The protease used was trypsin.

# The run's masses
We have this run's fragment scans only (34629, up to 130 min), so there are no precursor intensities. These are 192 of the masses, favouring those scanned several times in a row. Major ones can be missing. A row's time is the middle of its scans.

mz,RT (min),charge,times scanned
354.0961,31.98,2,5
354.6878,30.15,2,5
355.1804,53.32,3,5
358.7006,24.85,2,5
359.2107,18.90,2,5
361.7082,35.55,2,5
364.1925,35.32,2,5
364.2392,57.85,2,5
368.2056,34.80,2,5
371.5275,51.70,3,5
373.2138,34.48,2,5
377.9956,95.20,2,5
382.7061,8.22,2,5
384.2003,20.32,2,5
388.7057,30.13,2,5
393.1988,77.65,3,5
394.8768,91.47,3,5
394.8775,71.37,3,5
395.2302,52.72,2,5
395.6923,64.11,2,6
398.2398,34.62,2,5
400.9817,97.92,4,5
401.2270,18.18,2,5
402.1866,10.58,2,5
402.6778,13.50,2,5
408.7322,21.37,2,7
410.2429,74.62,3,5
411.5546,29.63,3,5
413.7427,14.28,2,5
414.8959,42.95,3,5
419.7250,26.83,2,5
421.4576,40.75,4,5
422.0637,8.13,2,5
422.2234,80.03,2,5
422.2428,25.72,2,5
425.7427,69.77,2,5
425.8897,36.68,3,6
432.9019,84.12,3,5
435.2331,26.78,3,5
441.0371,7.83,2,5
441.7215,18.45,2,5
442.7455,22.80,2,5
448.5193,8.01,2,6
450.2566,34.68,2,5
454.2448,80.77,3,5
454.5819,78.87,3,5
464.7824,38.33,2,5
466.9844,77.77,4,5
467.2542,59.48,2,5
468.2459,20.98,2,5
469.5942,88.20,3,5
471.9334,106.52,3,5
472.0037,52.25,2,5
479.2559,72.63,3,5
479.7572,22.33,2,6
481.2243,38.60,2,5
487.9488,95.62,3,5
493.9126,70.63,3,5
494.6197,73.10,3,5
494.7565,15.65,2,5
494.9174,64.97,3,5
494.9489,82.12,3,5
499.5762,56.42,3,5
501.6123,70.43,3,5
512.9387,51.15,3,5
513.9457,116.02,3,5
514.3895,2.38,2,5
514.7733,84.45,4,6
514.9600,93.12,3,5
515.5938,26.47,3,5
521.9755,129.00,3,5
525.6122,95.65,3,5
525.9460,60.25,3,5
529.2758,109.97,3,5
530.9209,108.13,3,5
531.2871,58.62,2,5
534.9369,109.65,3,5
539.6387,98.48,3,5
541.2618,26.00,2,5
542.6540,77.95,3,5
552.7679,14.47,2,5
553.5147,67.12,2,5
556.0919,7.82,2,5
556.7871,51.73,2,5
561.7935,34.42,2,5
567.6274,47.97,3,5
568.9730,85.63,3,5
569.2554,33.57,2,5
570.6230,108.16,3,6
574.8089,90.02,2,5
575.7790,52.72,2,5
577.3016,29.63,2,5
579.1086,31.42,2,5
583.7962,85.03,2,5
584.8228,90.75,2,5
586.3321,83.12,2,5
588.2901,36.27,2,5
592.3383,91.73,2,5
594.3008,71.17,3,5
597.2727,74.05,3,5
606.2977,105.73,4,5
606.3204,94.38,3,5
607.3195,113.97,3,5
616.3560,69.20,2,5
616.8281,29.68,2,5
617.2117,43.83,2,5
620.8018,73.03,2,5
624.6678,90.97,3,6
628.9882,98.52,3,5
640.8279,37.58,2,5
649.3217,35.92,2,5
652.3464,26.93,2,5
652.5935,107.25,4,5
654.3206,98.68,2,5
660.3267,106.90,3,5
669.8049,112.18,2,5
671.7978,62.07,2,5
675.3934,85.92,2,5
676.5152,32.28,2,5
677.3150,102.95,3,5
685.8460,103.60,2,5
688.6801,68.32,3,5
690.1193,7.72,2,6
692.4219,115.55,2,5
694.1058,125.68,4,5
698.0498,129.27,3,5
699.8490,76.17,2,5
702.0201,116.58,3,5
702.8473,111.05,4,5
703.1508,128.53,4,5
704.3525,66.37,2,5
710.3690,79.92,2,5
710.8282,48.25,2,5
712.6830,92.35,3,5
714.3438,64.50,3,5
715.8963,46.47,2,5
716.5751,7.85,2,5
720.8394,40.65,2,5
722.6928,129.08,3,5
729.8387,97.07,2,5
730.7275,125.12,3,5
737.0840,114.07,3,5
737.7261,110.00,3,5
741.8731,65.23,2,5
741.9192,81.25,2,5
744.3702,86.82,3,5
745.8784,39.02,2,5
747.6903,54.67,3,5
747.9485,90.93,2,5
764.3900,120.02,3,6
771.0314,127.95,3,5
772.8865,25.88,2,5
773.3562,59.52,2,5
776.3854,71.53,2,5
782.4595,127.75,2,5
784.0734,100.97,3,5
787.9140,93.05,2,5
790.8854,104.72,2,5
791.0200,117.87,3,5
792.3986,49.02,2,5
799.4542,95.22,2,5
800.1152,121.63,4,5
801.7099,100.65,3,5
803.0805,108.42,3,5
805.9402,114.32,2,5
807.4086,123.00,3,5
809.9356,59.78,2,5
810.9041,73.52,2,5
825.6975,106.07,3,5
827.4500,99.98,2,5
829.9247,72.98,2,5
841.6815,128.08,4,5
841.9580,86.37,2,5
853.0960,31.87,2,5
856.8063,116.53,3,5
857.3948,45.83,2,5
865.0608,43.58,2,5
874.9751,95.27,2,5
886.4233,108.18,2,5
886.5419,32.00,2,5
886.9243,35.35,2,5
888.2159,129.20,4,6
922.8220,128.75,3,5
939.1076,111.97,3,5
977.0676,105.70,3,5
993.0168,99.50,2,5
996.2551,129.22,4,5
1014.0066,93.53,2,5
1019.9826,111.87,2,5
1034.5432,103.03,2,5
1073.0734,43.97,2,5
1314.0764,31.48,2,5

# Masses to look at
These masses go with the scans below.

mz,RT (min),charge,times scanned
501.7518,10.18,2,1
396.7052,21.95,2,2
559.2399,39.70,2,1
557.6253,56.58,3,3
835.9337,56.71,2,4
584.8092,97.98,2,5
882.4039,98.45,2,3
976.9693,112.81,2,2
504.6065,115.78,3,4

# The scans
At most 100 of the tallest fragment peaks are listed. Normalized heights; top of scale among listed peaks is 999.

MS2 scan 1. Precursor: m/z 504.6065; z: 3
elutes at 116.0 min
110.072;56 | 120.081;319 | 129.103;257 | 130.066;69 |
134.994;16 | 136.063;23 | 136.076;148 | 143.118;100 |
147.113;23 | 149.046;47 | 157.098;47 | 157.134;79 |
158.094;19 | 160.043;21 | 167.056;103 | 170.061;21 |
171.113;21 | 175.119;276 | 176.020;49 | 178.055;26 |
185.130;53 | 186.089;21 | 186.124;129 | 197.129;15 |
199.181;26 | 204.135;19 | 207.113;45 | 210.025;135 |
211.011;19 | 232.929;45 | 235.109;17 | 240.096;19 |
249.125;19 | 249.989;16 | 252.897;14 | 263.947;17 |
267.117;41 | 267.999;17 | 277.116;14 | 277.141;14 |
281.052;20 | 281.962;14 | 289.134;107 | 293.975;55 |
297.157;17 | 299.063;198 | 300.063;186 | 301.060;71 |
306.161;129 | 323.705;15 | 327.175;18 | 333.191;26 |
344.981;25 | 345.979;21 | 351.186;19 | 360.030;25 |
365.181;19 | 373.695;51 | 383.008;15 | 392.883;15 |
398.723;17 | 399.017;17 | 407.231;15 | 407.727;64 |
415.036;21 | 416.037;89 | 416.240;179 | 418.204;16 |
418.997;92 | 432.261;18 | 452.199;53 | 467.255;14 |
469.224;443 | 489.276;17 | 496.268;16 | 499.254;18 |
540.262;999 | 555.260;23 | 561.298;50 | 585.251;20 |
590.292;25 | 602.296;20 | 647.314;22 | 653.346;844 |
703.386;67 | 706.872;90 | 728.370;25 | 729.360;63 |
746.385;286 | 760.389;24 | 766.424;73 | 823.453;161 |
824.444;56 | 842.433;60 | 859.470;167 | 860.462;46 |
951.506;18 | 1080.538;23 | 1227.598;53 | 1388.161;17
Top candidate: VGKFEQGLLAYMR (confident, 99%)
Fragment matches:
540.262,y4
653.346,y5
469.224,y3
120.081,imm. F
746.385,b7
175.119,y1
129.103,a2
859.470,b8
823.453,y7
136.076,imm. Y
306.161,y2
186.124,internal GK
289.134,y2-NH3
143.118,internal GL-CO
706.872,y12(2+)
157.134,internal LA-CO
766.424,y6
729.360,b7-NH3
842.433,b8-NH3
452.199,y3-NH3
185.130,internal LA
373.695,b7(2+)
561.298,b5
157.098,b2
207.113,internal AY-CO
333.191,internal GKF
728.370,b7-H2O
171.113,internal GL
186.089,internal QG
365.181,b7-NH3(2+)
158.094,y1-NH3
432.261,b4
327.175,y5(2+)
951.506,y8
235.109,internal AY

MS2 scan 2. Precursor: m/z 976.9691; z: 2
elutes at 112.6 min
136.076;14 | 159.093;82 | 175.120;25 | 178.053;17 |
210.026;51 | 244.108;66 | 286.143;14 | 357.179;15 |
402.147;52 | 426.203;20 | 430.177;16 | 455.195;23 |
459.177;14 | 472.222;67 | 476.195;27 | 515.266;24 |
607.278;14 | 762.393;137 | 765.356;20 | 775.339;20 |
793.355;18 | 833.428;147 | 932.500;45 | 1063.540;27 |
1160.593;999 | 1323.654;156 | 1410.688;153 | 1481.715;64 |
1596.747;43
Top candidate: WGLDASYPMVAPNYAAAR (confident, 99%)
Fragment matches:
1160.593,y11
1323.654,y12
1410.688,y13
833.428,y8
762.393,y7
159.093,imm. W
472.222,b4
244.108,b2
1481.715,y14
932.500,y9
1596.747,y15
1063.540,y10
175.120,y1
765.356,a7
775.339,b7-H2O
793.355,b7
357.179,internal GLDA
136.076,imm. Y
286.143,internal GLD

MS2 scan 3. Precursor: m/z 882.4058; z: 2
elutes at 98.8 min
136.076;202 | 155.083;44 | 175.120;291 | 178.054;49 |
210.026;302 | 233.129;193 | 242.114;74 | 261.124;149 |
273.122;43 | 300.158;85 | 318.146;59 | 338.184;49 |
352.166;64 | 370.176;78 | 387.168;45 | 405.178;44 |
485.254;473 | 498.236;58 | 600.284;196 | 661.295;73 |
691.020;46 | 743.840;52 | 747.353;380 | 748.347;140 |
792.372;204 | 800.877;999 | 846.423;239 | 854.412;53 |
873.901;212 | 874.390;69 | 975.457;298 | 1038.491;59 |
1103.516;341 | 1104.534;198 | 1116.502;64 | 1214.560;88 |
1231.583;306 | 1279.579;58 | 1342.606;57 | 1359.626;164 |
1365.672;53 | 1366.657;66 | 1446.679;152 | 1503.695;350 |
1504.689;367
Top candidate: YPGSQQQEVFDFYR (confident, 99%)
Fragment matches:
800.877,y13(2+)
485.254,y3
747.353,y5
1504.689,y12 13C
1503.695,y12
1103.516,y8
1231.583,y9
975.457,y7
175.120,y1
846.423,y6
873.901,parent-NH3(2+)
792.372,y13-NH3(2+)
136.076,imm. Y
600.284,y4
233.129,a2
1359.626,y10
1446.679,y11
261.124,b2
1214.560,y9-NH3
370.176,internal PGSQ
242.114,internal PGS
661.295,b6
318.146,b3
498.236,internal PGSQQ
1279.579,b11
1342.606,y10-NH3
743.840,y12-NH3(2+)
338.184,y2
387.168,b4-H2O
155.083,internal PG
405.178,b4
273.122,internal GSQ

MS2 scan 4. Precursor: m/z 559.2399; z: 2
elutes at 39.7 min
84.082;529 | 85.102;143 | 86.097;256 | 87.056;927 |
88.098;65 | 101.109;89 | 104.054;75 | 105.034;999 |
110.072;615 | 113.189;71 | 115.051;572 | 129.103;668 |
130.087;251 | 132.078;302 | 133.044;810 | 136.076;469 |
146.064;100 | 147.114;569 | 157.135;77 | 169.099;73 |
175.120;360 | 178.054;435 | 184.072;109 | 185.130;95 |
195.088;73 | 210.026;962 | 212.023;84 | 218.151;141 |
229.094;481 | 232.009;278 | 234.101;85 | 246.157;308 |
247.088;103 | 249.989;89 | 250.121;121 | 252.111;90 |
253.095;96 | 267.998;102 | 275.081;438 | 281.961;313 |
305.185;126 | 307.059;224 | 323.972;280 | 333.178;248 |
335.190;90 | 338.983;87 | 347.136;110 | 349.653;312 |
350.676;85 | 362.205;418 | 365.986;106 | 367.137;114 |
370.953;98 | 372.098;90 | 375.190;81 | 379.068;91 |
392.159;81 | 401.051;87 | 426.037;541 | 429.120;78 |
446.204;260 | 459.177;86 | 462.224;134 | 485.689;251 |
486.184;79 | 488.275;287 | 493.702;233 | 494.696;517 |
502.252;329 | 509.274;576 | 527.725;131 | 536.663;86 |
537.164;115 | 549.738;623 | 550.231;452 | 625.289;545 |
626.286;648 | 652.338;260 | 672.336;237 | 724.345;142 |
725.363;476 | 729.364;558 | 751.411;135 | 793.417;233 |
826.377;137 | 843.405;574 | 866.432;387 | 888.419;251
Top candidate: GGC[Carbamidomethyl]NGYFGSAK (confident, 99%)
Fragment matches:
87.056,a2
133.044,imm. C(cam)
129.103,y1-H2O
509.274,y5
843.405,y8
115.051,b2
147.114,y1
729.364,y7
84.082,imm. K-NH3
136.076,imm. Y
275.081,b3
362.205,y4
130.087,y1-NH3
672.336,y6
218.151,y2
826.377,y8-NH3
305.185,y3
247.088,a3
372.098,b4-NH3
101.109,imm. K
429.120,b5-NH3
Likely also present: GGNYVYEGEK/2 at m/z 558.26, with b3 229.094, y3 333.178, b4 392.159, y4 462.224, y5 625.289

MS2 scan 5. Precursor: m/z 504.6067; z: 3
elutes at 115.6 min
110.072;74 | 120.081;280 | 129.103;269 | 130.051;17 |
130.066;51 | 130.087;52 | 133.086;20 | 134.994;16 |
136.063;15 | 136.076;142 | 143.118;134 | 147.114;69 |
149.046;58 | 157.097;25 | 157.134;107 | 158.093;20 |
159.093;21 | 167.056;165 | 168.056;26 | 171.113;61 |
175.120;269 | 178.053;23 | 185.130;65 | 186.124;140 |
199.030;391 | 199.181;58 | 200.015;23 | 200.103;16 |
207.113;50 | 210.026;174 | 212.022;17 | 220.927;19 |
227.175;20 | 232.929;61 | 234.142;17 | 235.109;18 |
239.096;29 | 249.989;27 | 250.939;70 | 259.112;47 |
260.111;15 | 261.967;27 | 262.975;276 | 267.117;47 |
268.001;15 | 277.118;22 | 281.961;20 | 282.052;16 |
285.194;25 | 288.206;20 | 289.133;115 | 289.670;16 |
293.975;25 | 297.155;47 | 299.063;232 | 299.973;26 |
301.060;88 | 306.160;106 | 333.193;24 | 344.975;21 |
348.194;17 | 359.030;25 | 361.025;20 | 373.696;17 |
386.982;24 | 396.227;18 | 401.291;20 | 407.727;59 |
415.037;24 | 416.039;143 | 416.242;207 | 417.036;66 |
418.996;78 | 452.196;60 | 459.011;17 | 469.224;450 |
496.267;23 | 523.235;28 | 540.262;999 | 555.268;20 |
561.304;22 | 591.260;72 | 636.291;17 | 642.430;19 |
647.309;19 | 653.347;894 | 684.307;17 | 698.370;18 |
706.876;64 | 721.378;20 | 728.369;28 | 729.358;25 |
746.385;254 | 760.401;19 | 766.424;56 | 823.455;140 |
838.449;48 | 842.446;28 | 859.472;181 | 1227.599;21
The same precursor as scan 1 and at about the same time. The peaks in common include that scan's y1, y2, y3, y4, y5, y6, y7 and y12(2+).
Top candidate: VGKFEQGLLAYMR (confident, 99%)
Fragment matches:
540.262,y4
653.347,y5
469.224,y3
120.081,imm. F
129.103,a2
175.120,y1
746.385,b7
859.472,b8
136.076,imm. Y
823.455,y7
186.124,internal GK
143.118,internal GL-CO
289.133,y2-NH3
157.134,internal LA-CO
306.160,y2
185.130,internal LA
706.876,y12(2+)
171.113,internal GL
452.196,y3-NH3
199.181,internal LL-CO
766.424,y6
207.113,internal AY-CO
842.446,b8-NH3
728.369,b7-H2O
523.235,y4-NH3
729.358,b7-NH3
285.194,b3
157.097,b2
333.193,internal GKF
561.304,b5
277.118,internal FE
158.093,y1-NH3
227.175,internal LL
235.109,internal AY
373.696,b7(2+)
348.194,internal LAY

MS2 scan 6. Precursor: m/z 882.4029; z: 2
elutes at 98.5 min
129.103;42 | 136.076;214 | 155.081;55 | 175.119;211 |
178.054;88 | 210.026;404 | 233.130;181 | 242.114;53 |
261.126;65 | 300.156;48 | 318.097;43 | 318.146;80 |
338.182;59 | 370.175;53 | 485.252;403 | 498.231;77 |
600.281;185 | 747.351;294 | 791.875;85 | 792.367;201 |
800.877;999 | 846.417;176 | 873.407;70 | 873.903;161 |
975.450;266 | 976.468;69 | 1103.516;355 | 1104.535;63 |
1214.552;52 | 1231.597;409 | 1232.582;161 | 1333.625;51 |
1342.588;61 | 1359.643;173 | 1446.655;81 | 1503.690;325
The same precursor as scan 3 and at about the same time. The peaks in common include that scan's y6, y7, y8, y9, y10, y11, y12 and y13(2+).
Top candidate: YPGSQQQEVFDFYR (confident, 99%)
Fragment matches:
800.877,y13(2+)
1231.597,y9
485.252,y3
1103.516,y8
1503.690,y12
747.351,y5
975.450,y7
136.076,imm. Y
175.119,y1
792.367,y13-NH3(2+)
600.281,y4
233.130,a2
846.417,y6
1359.643,y10
873.903,parent-NH3(2+)
791.875,y13-H2O(2+)
1446.655,y11
318.146,b3
498.231,internal PGSQQ
873.407,parent-H2O(2+)
261.126,b2
1342.588,y10-NH3
338.182,y2
155.081,internal PG
242.114,internal PGS
370.175,internal PGSQ
1214.552,y9-NH3

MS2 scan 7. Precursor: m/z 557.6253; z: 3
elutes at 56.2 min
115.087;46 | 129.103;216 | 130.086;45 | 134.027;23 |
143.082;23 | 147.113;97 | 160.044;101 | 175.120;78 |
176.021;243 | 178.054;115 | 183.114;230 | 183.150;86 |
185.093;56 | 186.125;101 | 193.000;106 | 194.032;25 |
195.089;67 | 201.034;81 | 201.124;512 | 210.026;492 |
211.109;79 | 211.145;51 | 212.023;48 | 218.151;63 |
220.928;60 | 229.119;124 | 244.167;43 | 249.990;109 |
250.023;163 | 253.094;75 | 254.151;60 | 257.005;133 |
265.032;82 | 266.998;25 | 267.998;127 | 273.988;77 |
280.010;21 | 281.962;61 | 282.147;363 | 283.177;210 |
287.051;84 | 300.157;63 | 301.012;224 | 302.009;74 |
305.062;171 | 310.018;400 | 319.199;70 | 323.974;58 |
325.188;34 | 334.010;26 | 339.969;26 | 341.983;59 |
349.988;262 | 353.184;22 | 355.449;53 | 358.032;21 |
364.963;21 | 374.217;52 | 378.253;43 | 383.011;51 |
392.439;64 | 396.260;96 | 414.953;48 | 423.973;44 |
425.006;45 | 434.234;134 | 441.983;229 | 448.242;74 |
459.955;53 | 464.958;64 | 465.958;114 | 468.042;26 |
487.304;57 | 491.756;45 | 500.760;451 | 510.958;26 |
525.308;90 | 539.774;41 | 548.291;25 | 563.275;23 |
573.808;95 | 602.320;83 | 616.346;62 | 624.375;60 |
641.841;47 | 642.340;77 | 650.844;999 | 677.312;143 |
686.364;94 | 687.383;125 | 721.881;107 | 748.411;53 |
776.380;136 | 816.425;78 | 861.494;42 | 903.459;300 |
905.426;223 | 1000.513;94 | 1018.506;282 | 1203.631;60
Top candidate: EVAAPGKLEVNDETAK (confident, 99%)
Fragment matches:
650.844,y12(2+)
201.124,a2
500.760,y9-H2O(2+)
282.147,b3-H2O
1018.506,y9
905.426,y8
129.103,y1-H2O
283.177,internal PGK
677.312,y6
776.380,y7
229.119,b2
721.881,y14(2+)
147.113,y1
396.260,internal PGKL
573.808,y10(2+)
1000.513,y9-H2O
686.364,y13(2+)
525.308,internal PGKLE
602.320,y11(2+)
211.109,b2-H2O
642.340,y12-NH3(2+)
448.242,y4
319.199,y3
300.157,b3
218.151,y2
1203.631,y11
624.375,internal PGKLEV
641.841,y12-H2O(2+)
130.086,y1-NH3
563.275,y5
353.184,b4-H2O

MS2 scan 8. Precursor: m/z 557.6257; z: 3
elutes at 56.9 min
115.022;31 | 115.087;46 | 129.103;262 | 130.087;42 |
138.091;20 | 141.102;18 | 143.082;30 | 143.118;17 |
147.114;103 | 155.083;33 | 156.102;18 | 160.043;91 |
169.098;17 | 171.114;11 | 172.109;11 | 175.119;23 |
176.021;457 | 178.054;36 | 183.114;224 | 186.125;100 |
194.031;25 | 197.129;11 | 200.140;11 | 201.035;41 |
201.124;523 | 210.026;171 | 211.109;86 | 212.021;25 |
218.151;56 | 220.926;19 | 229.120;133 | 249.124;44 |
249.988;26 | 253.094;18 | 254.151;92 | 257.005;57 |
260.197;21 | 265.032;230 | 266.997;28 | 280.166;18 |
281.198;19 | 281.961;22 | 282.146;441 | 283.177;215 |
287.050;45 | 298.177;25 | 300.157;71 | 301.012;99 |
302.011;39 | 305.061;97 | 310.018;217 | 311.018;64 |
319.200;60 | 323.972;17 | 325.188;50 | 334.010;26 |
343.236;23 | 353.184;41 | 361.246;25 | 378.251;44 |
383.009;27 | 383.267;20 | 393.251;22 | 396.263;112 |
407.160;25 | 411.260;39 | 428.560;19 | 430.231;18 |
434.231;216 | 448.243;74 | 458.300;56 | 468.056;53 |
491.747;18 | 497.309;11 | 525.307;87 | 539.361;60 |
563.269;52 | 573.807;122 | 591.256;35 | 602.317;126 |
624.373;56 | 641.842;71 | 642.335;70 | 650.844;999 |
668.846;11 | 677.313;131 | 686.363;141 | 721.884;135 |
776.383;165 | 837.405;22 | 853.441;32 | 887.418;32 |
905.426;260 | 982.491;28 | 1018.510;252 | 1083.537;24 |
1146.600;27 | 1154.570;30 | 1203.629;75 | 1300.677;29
The same precursor as scan 7. Shared peaks include that scan's y8, y9, y10(2+), y11, y11(2+), y12(2+), y13(2+) and y14(2+).
Top candidate: EVAAPGKLEVNDETAK (confident, 99%)
Fragment matches:
650.844,y12(2+)
201.124,a2
282.146,b3-H2O
129.103,y1-H2O
905.426,y8
1018.510,y9
283.177,internal PGK
776.383,y7
686.363,y13(2+)
721.884,y14(2+)
229.120,b2
677.313,y6
602.317,y11(2+)
573.807,y10(2+)
396.263,internal PGKL
147.114,y1
186.125,internal GK
525.307,internal PGKLE
211.109,b2-H2O
1203.629,y11
448.243,y4
641.842,y12-H2O(2+)
300.157,b3
642.335,y12-NH3(2+)
319.200,y3
218.151,y2
624.373,internal PGKLEV
563.269,y5
115.087,internal AA-CO
130.087,y1-NH3
353.184,b4-H2O
155.083,internal PG
887.418,y8-H2O
143.082,internal AA
1300.677,y12
1146.600,y10
430.231,y4-H2O
141.102,internal AP-CO
169.098,internal AP
143.118,internal VA-CO
171.114,internal VA
200.140,y2-H2O

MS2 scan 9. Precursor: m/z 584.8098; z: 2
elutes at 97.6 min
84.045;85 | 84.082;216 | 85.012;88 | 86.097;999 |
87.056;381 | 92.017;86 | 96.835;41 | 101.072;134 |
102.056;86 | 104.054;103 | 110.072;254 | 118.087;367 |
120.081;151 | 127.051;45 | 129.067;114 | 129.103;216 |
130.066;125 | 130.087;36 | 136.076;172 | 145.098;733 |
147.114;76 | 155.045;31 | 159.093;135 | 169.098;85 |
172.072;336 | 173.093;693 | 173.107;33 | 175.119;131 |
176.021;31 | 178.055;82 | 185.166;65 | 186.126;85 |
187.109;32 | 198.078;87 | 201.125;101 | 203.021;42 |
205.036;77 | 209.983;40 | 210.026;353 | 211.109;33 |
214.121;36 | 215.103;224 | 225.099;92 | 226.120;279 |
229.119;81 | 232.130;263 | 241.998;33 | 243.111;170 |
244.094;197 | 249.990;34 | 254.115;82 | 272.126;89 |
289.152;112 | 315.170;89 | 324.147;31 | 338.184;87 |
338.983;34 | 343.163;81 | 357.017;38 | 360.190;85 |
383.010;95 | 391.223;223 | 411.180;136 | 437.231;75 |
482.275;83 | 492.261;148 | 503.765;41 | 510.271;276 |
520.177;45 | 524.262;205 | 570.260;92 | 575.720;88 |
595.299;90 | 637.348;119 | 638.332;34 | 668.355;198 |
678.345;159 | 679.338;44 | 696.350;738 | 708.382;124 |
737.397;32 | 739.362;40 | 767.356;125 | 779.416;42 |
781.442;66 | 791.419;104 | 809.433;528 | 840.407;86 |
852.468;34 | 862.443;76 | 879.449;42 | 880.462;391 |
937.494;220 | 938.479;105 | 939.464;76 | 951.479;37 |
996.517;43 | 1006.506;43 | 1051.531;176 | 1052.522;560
Top candidate: TALSHWIAGNV (confident, 99%)
Fragment matches:
86.097,imm. L/I
696.350,b6
145.098,a2
173.093,b2
809.433,b7
880.462,b8
87.056,imm. N
118.087,y1
172.072,internal GN
510.271,b5
232.130,y2
110.072,imm. H
215.103,y2-NH3
937.494,b9
524.262,internal LSHW
668.355,a6
1051.531,b10
243.111,internal AGN
678.345,b6-H2O
492.261,b5-H2O
411.180,internal SHW
159.093,imm. W
101.072,internal AG-CO
129.067,internal AG
289.152,y3
791.419,b7-H2O
201.125,internal LS
225.099,internal SH
272.126,y3-NH3
338.184,internal LSH
360.190,y4
482.275,a5
343.163,y4-NH3
437.231,internal HWI
781.442,a7
996.517,y9
214.121,y2-H2O
324.147,internal HW

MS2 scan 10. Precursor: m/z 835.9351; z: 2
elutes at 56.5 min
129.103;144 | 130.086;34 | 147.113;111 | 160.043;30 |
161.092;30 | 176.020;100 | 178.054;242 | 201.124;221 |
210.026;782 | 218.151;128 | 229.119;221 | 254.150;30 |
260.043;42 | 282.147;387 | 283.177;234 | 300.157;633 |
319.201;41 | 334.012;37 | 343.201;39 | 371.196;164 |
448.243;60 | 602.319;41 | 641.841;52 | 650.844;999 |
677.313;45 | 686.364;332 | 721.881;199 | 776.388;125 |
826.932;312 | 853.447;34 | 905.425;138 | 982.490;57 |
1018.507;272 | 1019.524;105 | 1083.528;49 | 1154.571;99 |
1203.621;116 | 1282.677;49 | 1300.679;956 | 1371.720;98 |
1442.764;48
The same neutral mass as scan 8, at another charge and at about the same time. The peaks in common include scan 8's y8, y9, y11, y11(2+), y12, y12(2+), y13(2+) and y14(2+).
Top candidate: EVAAPGKLEVNDETAK (confident, 99%)
Fragment matches:
650.844,y12(2+)
1300.679,y12
300.157,b3
282.147,b3-H2O
686.364,y13(2+)
826.932,parent-H2O(2+)
1018.507,y9
283.177,internal PGK
229.119,b2
201.124,a2
721.881,y14(2+)
371.196,b4
129.103,y1-H2O
905.425,y8
218.151,y2
776.388,y7
1203.621,y11
147.113,y1
1371.720,y13
448.243,y4
641.841,y12-H2O(2+)
1282.677,y12-H2O
1442.764,y14
677.313,y6
319.201,y3
602.319,y11(2+)
343.201,a4
130.086,y1-NH3

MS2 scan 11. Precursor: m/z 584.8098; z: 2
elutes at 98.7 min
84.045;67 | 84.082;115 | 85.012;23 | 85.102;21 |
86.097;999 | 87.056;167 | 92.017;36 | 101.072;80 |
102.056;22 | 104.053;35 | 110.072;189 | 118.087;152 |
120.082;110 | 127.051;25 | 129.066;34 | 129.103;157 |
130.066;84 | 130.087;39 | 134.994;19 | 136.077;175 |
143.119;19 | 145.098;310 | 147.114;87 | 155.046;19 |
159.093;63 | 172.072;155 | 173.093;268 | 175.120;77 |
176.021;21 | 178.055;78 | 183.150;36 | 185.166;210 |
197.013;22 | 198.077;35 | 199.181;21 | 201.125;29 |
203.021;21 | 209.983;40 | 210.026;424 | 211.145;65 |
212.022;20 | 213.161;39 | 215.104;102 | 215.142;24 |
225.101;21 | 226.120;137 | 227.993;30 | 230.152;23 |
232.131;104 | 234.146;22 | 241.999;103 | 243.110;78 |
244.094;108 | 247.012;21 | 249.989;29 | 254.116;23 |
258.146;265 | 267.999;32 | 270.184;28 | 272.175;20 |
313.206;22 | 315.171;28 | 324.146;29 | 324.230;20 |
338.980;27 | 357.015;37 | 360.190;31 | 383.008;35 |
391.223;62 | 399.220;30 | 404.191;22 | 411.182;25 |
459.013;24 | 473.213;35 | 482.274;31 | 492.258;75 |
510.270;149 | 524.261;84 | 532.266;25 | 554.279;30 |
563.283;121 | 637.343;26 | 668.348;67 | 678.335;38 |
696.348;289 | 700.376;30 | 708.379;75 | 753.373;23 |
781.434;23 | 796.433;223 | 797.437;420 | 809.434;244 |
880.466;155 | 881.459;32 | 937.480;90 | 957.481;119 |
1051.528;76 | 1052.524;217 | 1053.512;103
The same precursor as scan 9. Shared peaks include scan 9's b5, b6, b7, b8, b10, y1, y2 and y4.
Top candidate: TALSHWIAGNV (confident, 99%)
Fragment matches:
86.097,imm. L/I
145.098,a2
696.348,b6
173.093,b2
809.434,b7
110.072,imm. H
87.056,imm. N
880.466,b8
118.087,y1
510.270,b5
232.131,y2
215.104,y2-NH3
524.261,internal LSHW
243.110,internal AGN
1051.528,b10
492.258,b5-H2O
159.093,imm. W
678.335,b6-H2O
360.190,y4
482.274,a5
411.182,internal SHW
781.434,a7

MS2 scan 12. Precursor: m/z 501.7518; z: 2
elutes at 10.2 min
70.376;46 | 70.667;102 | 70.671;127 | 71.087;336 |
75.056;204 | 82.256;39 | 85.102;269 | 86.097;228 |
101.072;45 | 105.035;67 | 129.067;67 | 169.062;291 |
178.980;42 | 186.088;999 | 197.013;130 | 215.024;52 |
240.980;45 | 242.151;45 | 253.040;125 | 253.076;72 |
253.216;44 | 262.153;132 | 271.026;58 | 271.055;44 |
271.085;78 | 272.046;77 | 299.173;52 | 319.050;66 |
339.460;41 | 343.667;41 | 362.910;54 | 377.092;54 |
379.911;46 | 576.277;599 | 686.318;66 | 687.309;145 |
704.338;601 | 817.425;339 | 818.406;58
Top candidate: GQIQGQESR (confident, 99%)
Fragment matches:
186.088,b2
704.338,y6
576.277,y5
817.425,y7
169.062,b2-NH3
86.097,imm. L/I
687.309,y6-NH3
262.153,y2
299.173,b3
242.151,internal QI
101.072,imm. Q
343.667,y6-H2O(2+)

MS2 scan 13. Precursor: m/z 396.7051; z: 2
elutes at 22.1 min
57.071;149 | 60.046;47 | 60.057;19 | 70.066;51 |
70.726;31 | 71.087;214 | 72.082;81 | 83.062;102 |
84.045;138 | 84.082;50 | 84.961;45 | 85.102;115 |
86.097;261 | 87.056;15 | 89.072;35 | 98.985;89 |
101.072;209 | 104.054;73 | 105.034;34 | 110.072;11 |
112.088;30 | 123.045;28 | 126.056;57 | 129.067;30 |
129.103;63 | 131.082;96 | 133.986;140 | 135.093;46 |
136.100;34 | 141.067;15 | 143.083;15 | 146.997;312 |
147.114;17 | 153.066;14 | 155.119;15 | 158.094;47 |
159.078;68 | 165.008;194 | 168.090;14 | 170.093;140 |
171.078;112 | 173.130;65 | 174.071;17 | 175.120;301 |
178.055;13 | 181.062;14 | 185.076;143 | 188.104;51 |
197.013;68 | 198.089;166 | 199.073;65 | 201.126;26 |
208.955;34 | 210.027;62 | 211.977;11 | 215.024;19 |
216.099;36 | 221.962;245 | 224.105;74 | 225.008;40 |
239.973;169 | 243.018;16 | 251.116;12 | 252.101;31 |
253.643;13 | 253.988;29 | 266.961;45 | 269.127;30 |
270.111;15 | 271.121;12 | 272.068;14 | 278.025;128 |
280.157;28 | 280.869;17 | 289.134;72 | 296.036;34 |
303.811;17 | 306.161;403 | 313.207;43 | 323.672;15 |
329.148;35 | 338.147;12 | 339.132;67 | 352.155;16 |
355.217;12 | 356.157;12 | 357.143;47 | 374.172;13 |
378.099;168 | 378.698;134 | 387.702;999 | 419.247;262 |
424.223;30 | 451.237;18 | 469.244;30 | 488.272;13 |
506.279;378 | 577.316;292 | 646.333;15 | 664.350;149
Top candidate: QSASIMR (confident, 99%)
Fragment matches:
387.702,parent-H2O(2+)
306.161,y2
506.279,y4
175.120,y1
577.316,y5
419.247,y3
86.097,imm. L/I
101.072,a1
198.089,b2-H2O
664.350,y6
84.045,imm. Q-NH3
131.082,internal SA-CO
104.054,imm. M
289.134,y2-NH3
159.078,internal SA
199.073,b2-NH3
173.130,internal SI-CO
188.104,a2
60.046,imm. S
158.094,y1-NH3
357.143,b4-NH3
216.099,b2
112.088,imm. R-NH3
469.244,b5-H2O
269.127,b3-H2O
280.157,y5-H2O(2+)
201.126,internal SI
646.333,y6-H2O
141.067,internal SA-H2O
270.111,b3-NH3
323.672,y6-H2O(2+)
253.643,y4(2+)
374.172,b4
488.272,y4-H2O
356.157,b4-H2O

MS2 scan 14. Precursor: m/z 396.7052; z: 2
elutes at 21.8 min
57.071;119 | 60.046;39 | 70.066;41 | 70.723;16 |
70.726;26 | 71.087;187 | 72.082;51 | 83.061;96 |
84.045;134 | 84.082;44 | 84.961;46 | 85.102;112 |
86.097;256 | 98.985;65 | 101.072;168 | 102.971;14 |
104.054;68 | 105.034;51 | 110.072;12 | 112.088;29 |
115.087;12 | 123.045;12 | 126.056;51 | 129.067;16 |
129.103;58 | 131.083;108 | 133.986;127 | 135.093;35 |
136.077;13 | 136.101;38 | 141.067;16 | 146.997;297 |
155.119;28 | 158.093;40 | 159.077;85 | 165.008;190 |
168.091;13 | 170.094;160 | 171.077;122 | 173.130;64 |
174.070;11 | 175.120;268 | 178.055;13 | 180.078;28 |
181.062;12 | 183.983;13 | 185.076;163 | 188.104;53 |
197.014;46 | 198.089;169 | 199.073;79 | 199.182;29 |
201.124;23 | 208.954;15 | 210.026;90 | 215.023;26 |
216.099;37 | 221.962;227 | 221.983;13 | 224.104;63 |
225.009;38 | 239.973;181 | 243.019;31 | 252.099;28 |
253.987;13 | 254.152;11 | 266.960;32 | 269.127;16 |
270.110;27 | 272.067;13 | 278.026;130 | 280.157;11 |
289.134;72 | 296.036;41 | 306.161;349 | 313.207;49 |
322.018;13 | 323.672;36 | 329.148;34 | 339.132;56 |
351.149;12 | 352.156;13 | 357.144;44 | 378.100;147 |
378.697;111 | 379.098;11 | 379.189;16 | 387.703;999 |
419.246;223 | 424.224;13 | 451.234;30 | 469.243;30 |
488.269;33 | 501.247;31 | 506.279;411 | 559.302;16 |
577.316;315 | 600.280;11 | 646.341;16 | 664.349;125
Same precursor as scan 13 and at about the same time. Recurring here: scan 13's b2, y1, y2, y3, y4, y5 and y6.
Top candidate: QSASIMR (confident, 99%)
Fragment matches:
387.703,parent-H2O(2+)
506.279,y4
306.161,y2
577.316,y5
175.120,y1
86.097,imm. L/I
419.246,y3
198.089,b2-H2O
101.072,a1
84.045,imm. Q-NH3
664.349,y6
131.083,internal SA-CO
159.077,internal SA
199.073,b2-NH3
289.134,y2-NH3
104.054,imm. M
173.130,internal SI-CO
188.104,a2
357.144,b4-NH3
158.093,y1-NH3
60.046,imm. S
216.099,b2
323.672,y6-H2O(2+)
488.269,y4-H2O
469.243,b5-H2O
112.088,imm. R-NH3
270.110,b3-NH3
201.124,internal SI
646.341,y6-H2O
141.067,internal SA-H2O
559.302,y5-H2O
269.127,b3-H2O
600.280,b6-H2O
280.157,y5-H2O(2+)

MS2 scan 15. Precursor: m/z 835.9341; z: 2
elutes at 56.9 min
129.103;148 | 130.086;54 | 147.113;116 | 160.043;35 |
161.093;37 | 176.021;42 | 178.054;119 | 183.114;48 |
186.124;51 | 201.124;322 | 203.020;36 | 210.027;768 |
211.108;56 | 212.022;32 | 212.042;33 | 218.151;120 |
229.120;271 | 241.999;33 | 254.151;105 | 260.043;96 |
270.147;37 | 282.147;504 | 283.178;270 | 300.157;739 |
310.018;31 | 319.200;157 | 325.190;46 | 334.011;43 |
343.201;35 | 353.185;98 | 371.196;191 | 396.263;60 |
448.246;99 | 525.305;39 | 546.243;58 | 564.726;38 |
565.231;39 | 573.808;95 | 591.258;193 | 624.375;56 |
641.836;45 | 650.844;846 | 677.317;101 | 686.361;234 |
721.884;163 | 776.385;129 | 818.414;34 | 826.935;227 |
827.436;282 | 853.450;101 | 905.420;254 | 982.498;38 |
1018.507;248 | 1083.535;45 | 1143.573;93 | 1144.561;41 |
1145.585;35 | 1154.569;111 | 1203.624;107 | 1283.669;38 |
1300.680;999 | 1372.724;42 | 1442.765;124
Same neutral mass as scan 7, at another charge. Shared peaks include scan 7's y7, y8, y9, y10(2+), y11, y12(2+), y13(2+) and y14(2+).
Top candidate: EVAAPGKLEVNDETAK (confident, 99%)
Fragment matches:
1300.680,y12
650.844,y12(2+)
300.157,b3
282.147,b3-H2O
201.124,a2
827.436,parent-NH3(2+)
229.120,b2
283.178,internal PGK
905.420,y8
1018.507,y9
686.361,y13(2+)
826.935,parent-H2O(2+)
371.196,b4
721.884,y14(2+)
319.200,y3
129.103,y1-H2O
776.385,y7
1442.765,y14
218.151,y2
147.113,y1
1203.624,y11
677.317,y6
448.246,y4
353.185,b4-H2O
573.808,y10(2+)
396.263,internal PGKL
546.243,y5-NH3
624.375,internal PGKLEV
211.108,b2-H2O
130.086,y1-NH3
186.124,internal GK
641.836,y12-H2O(2+)
525.305,internal PGKLE
1283.669,y12-NH3
343.201,a4

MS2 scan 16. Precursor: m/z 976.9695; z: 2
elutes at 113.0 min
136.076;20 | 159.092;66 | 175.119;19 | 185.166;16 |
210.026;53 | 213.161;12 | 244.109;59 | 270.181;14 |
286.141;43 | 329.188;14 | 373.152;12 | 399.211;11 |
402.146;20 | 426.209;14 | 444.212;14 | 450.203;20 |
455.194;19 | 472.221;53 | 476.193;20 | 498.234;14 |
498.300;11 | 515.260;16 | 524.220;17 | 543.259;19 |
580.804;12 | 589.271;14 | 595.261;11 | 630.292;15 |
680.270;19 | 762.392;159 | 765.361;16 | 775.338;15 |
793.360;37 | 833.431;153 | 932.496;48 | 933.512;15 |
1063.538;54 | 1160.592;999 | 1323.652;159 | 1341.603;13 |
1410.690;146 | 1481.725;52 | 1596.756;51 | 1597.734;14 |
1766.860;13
The same precursor as scan 2 and at about the same time. The peaks in common include that scan's y8, y9, y10, y11, y12, y13, y14 and y15.
Top candidate: WGLDASYPMVAPNYAAAR (confident, 99%)
Fragment matches:
1160.592,y11
762.392,y7
1323.652,y12
833.431,y8
1410.690,y13
159.092,imm. W
244.109,b2
1063.538,y10
472.221,b4
1481.725,y14
1596.756,y15
932.496,y9
286.141,internal GLD
793.360,b7
136.076,imm. Y
543.259,b5
175.119,y1
765.361,a7
515.260,a5
775.338,b7-H2O
630.292,b6
1766.860,y17
580.804,y11(2+)

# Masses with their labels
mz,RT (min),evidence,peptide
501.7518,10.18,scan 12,GQIQGQESR
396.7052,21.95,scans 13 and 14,QSASIMR
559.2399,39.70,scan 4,GGC[Carbamidomethyl]NGYFGSAK
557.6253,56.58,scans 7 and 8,EVAAPGKLEVNDETAK
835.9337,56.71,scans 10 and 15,EVAAPGKLEVNDETAK
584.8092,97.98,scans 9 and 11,TALSHWIAGNV
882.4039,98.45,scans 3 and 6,YPGSQQQEVFDFYR
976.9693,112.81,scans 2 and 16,WGLDASYPMVAPNYAAAR
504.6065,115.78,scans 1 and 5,VGKFEQGLLAYMR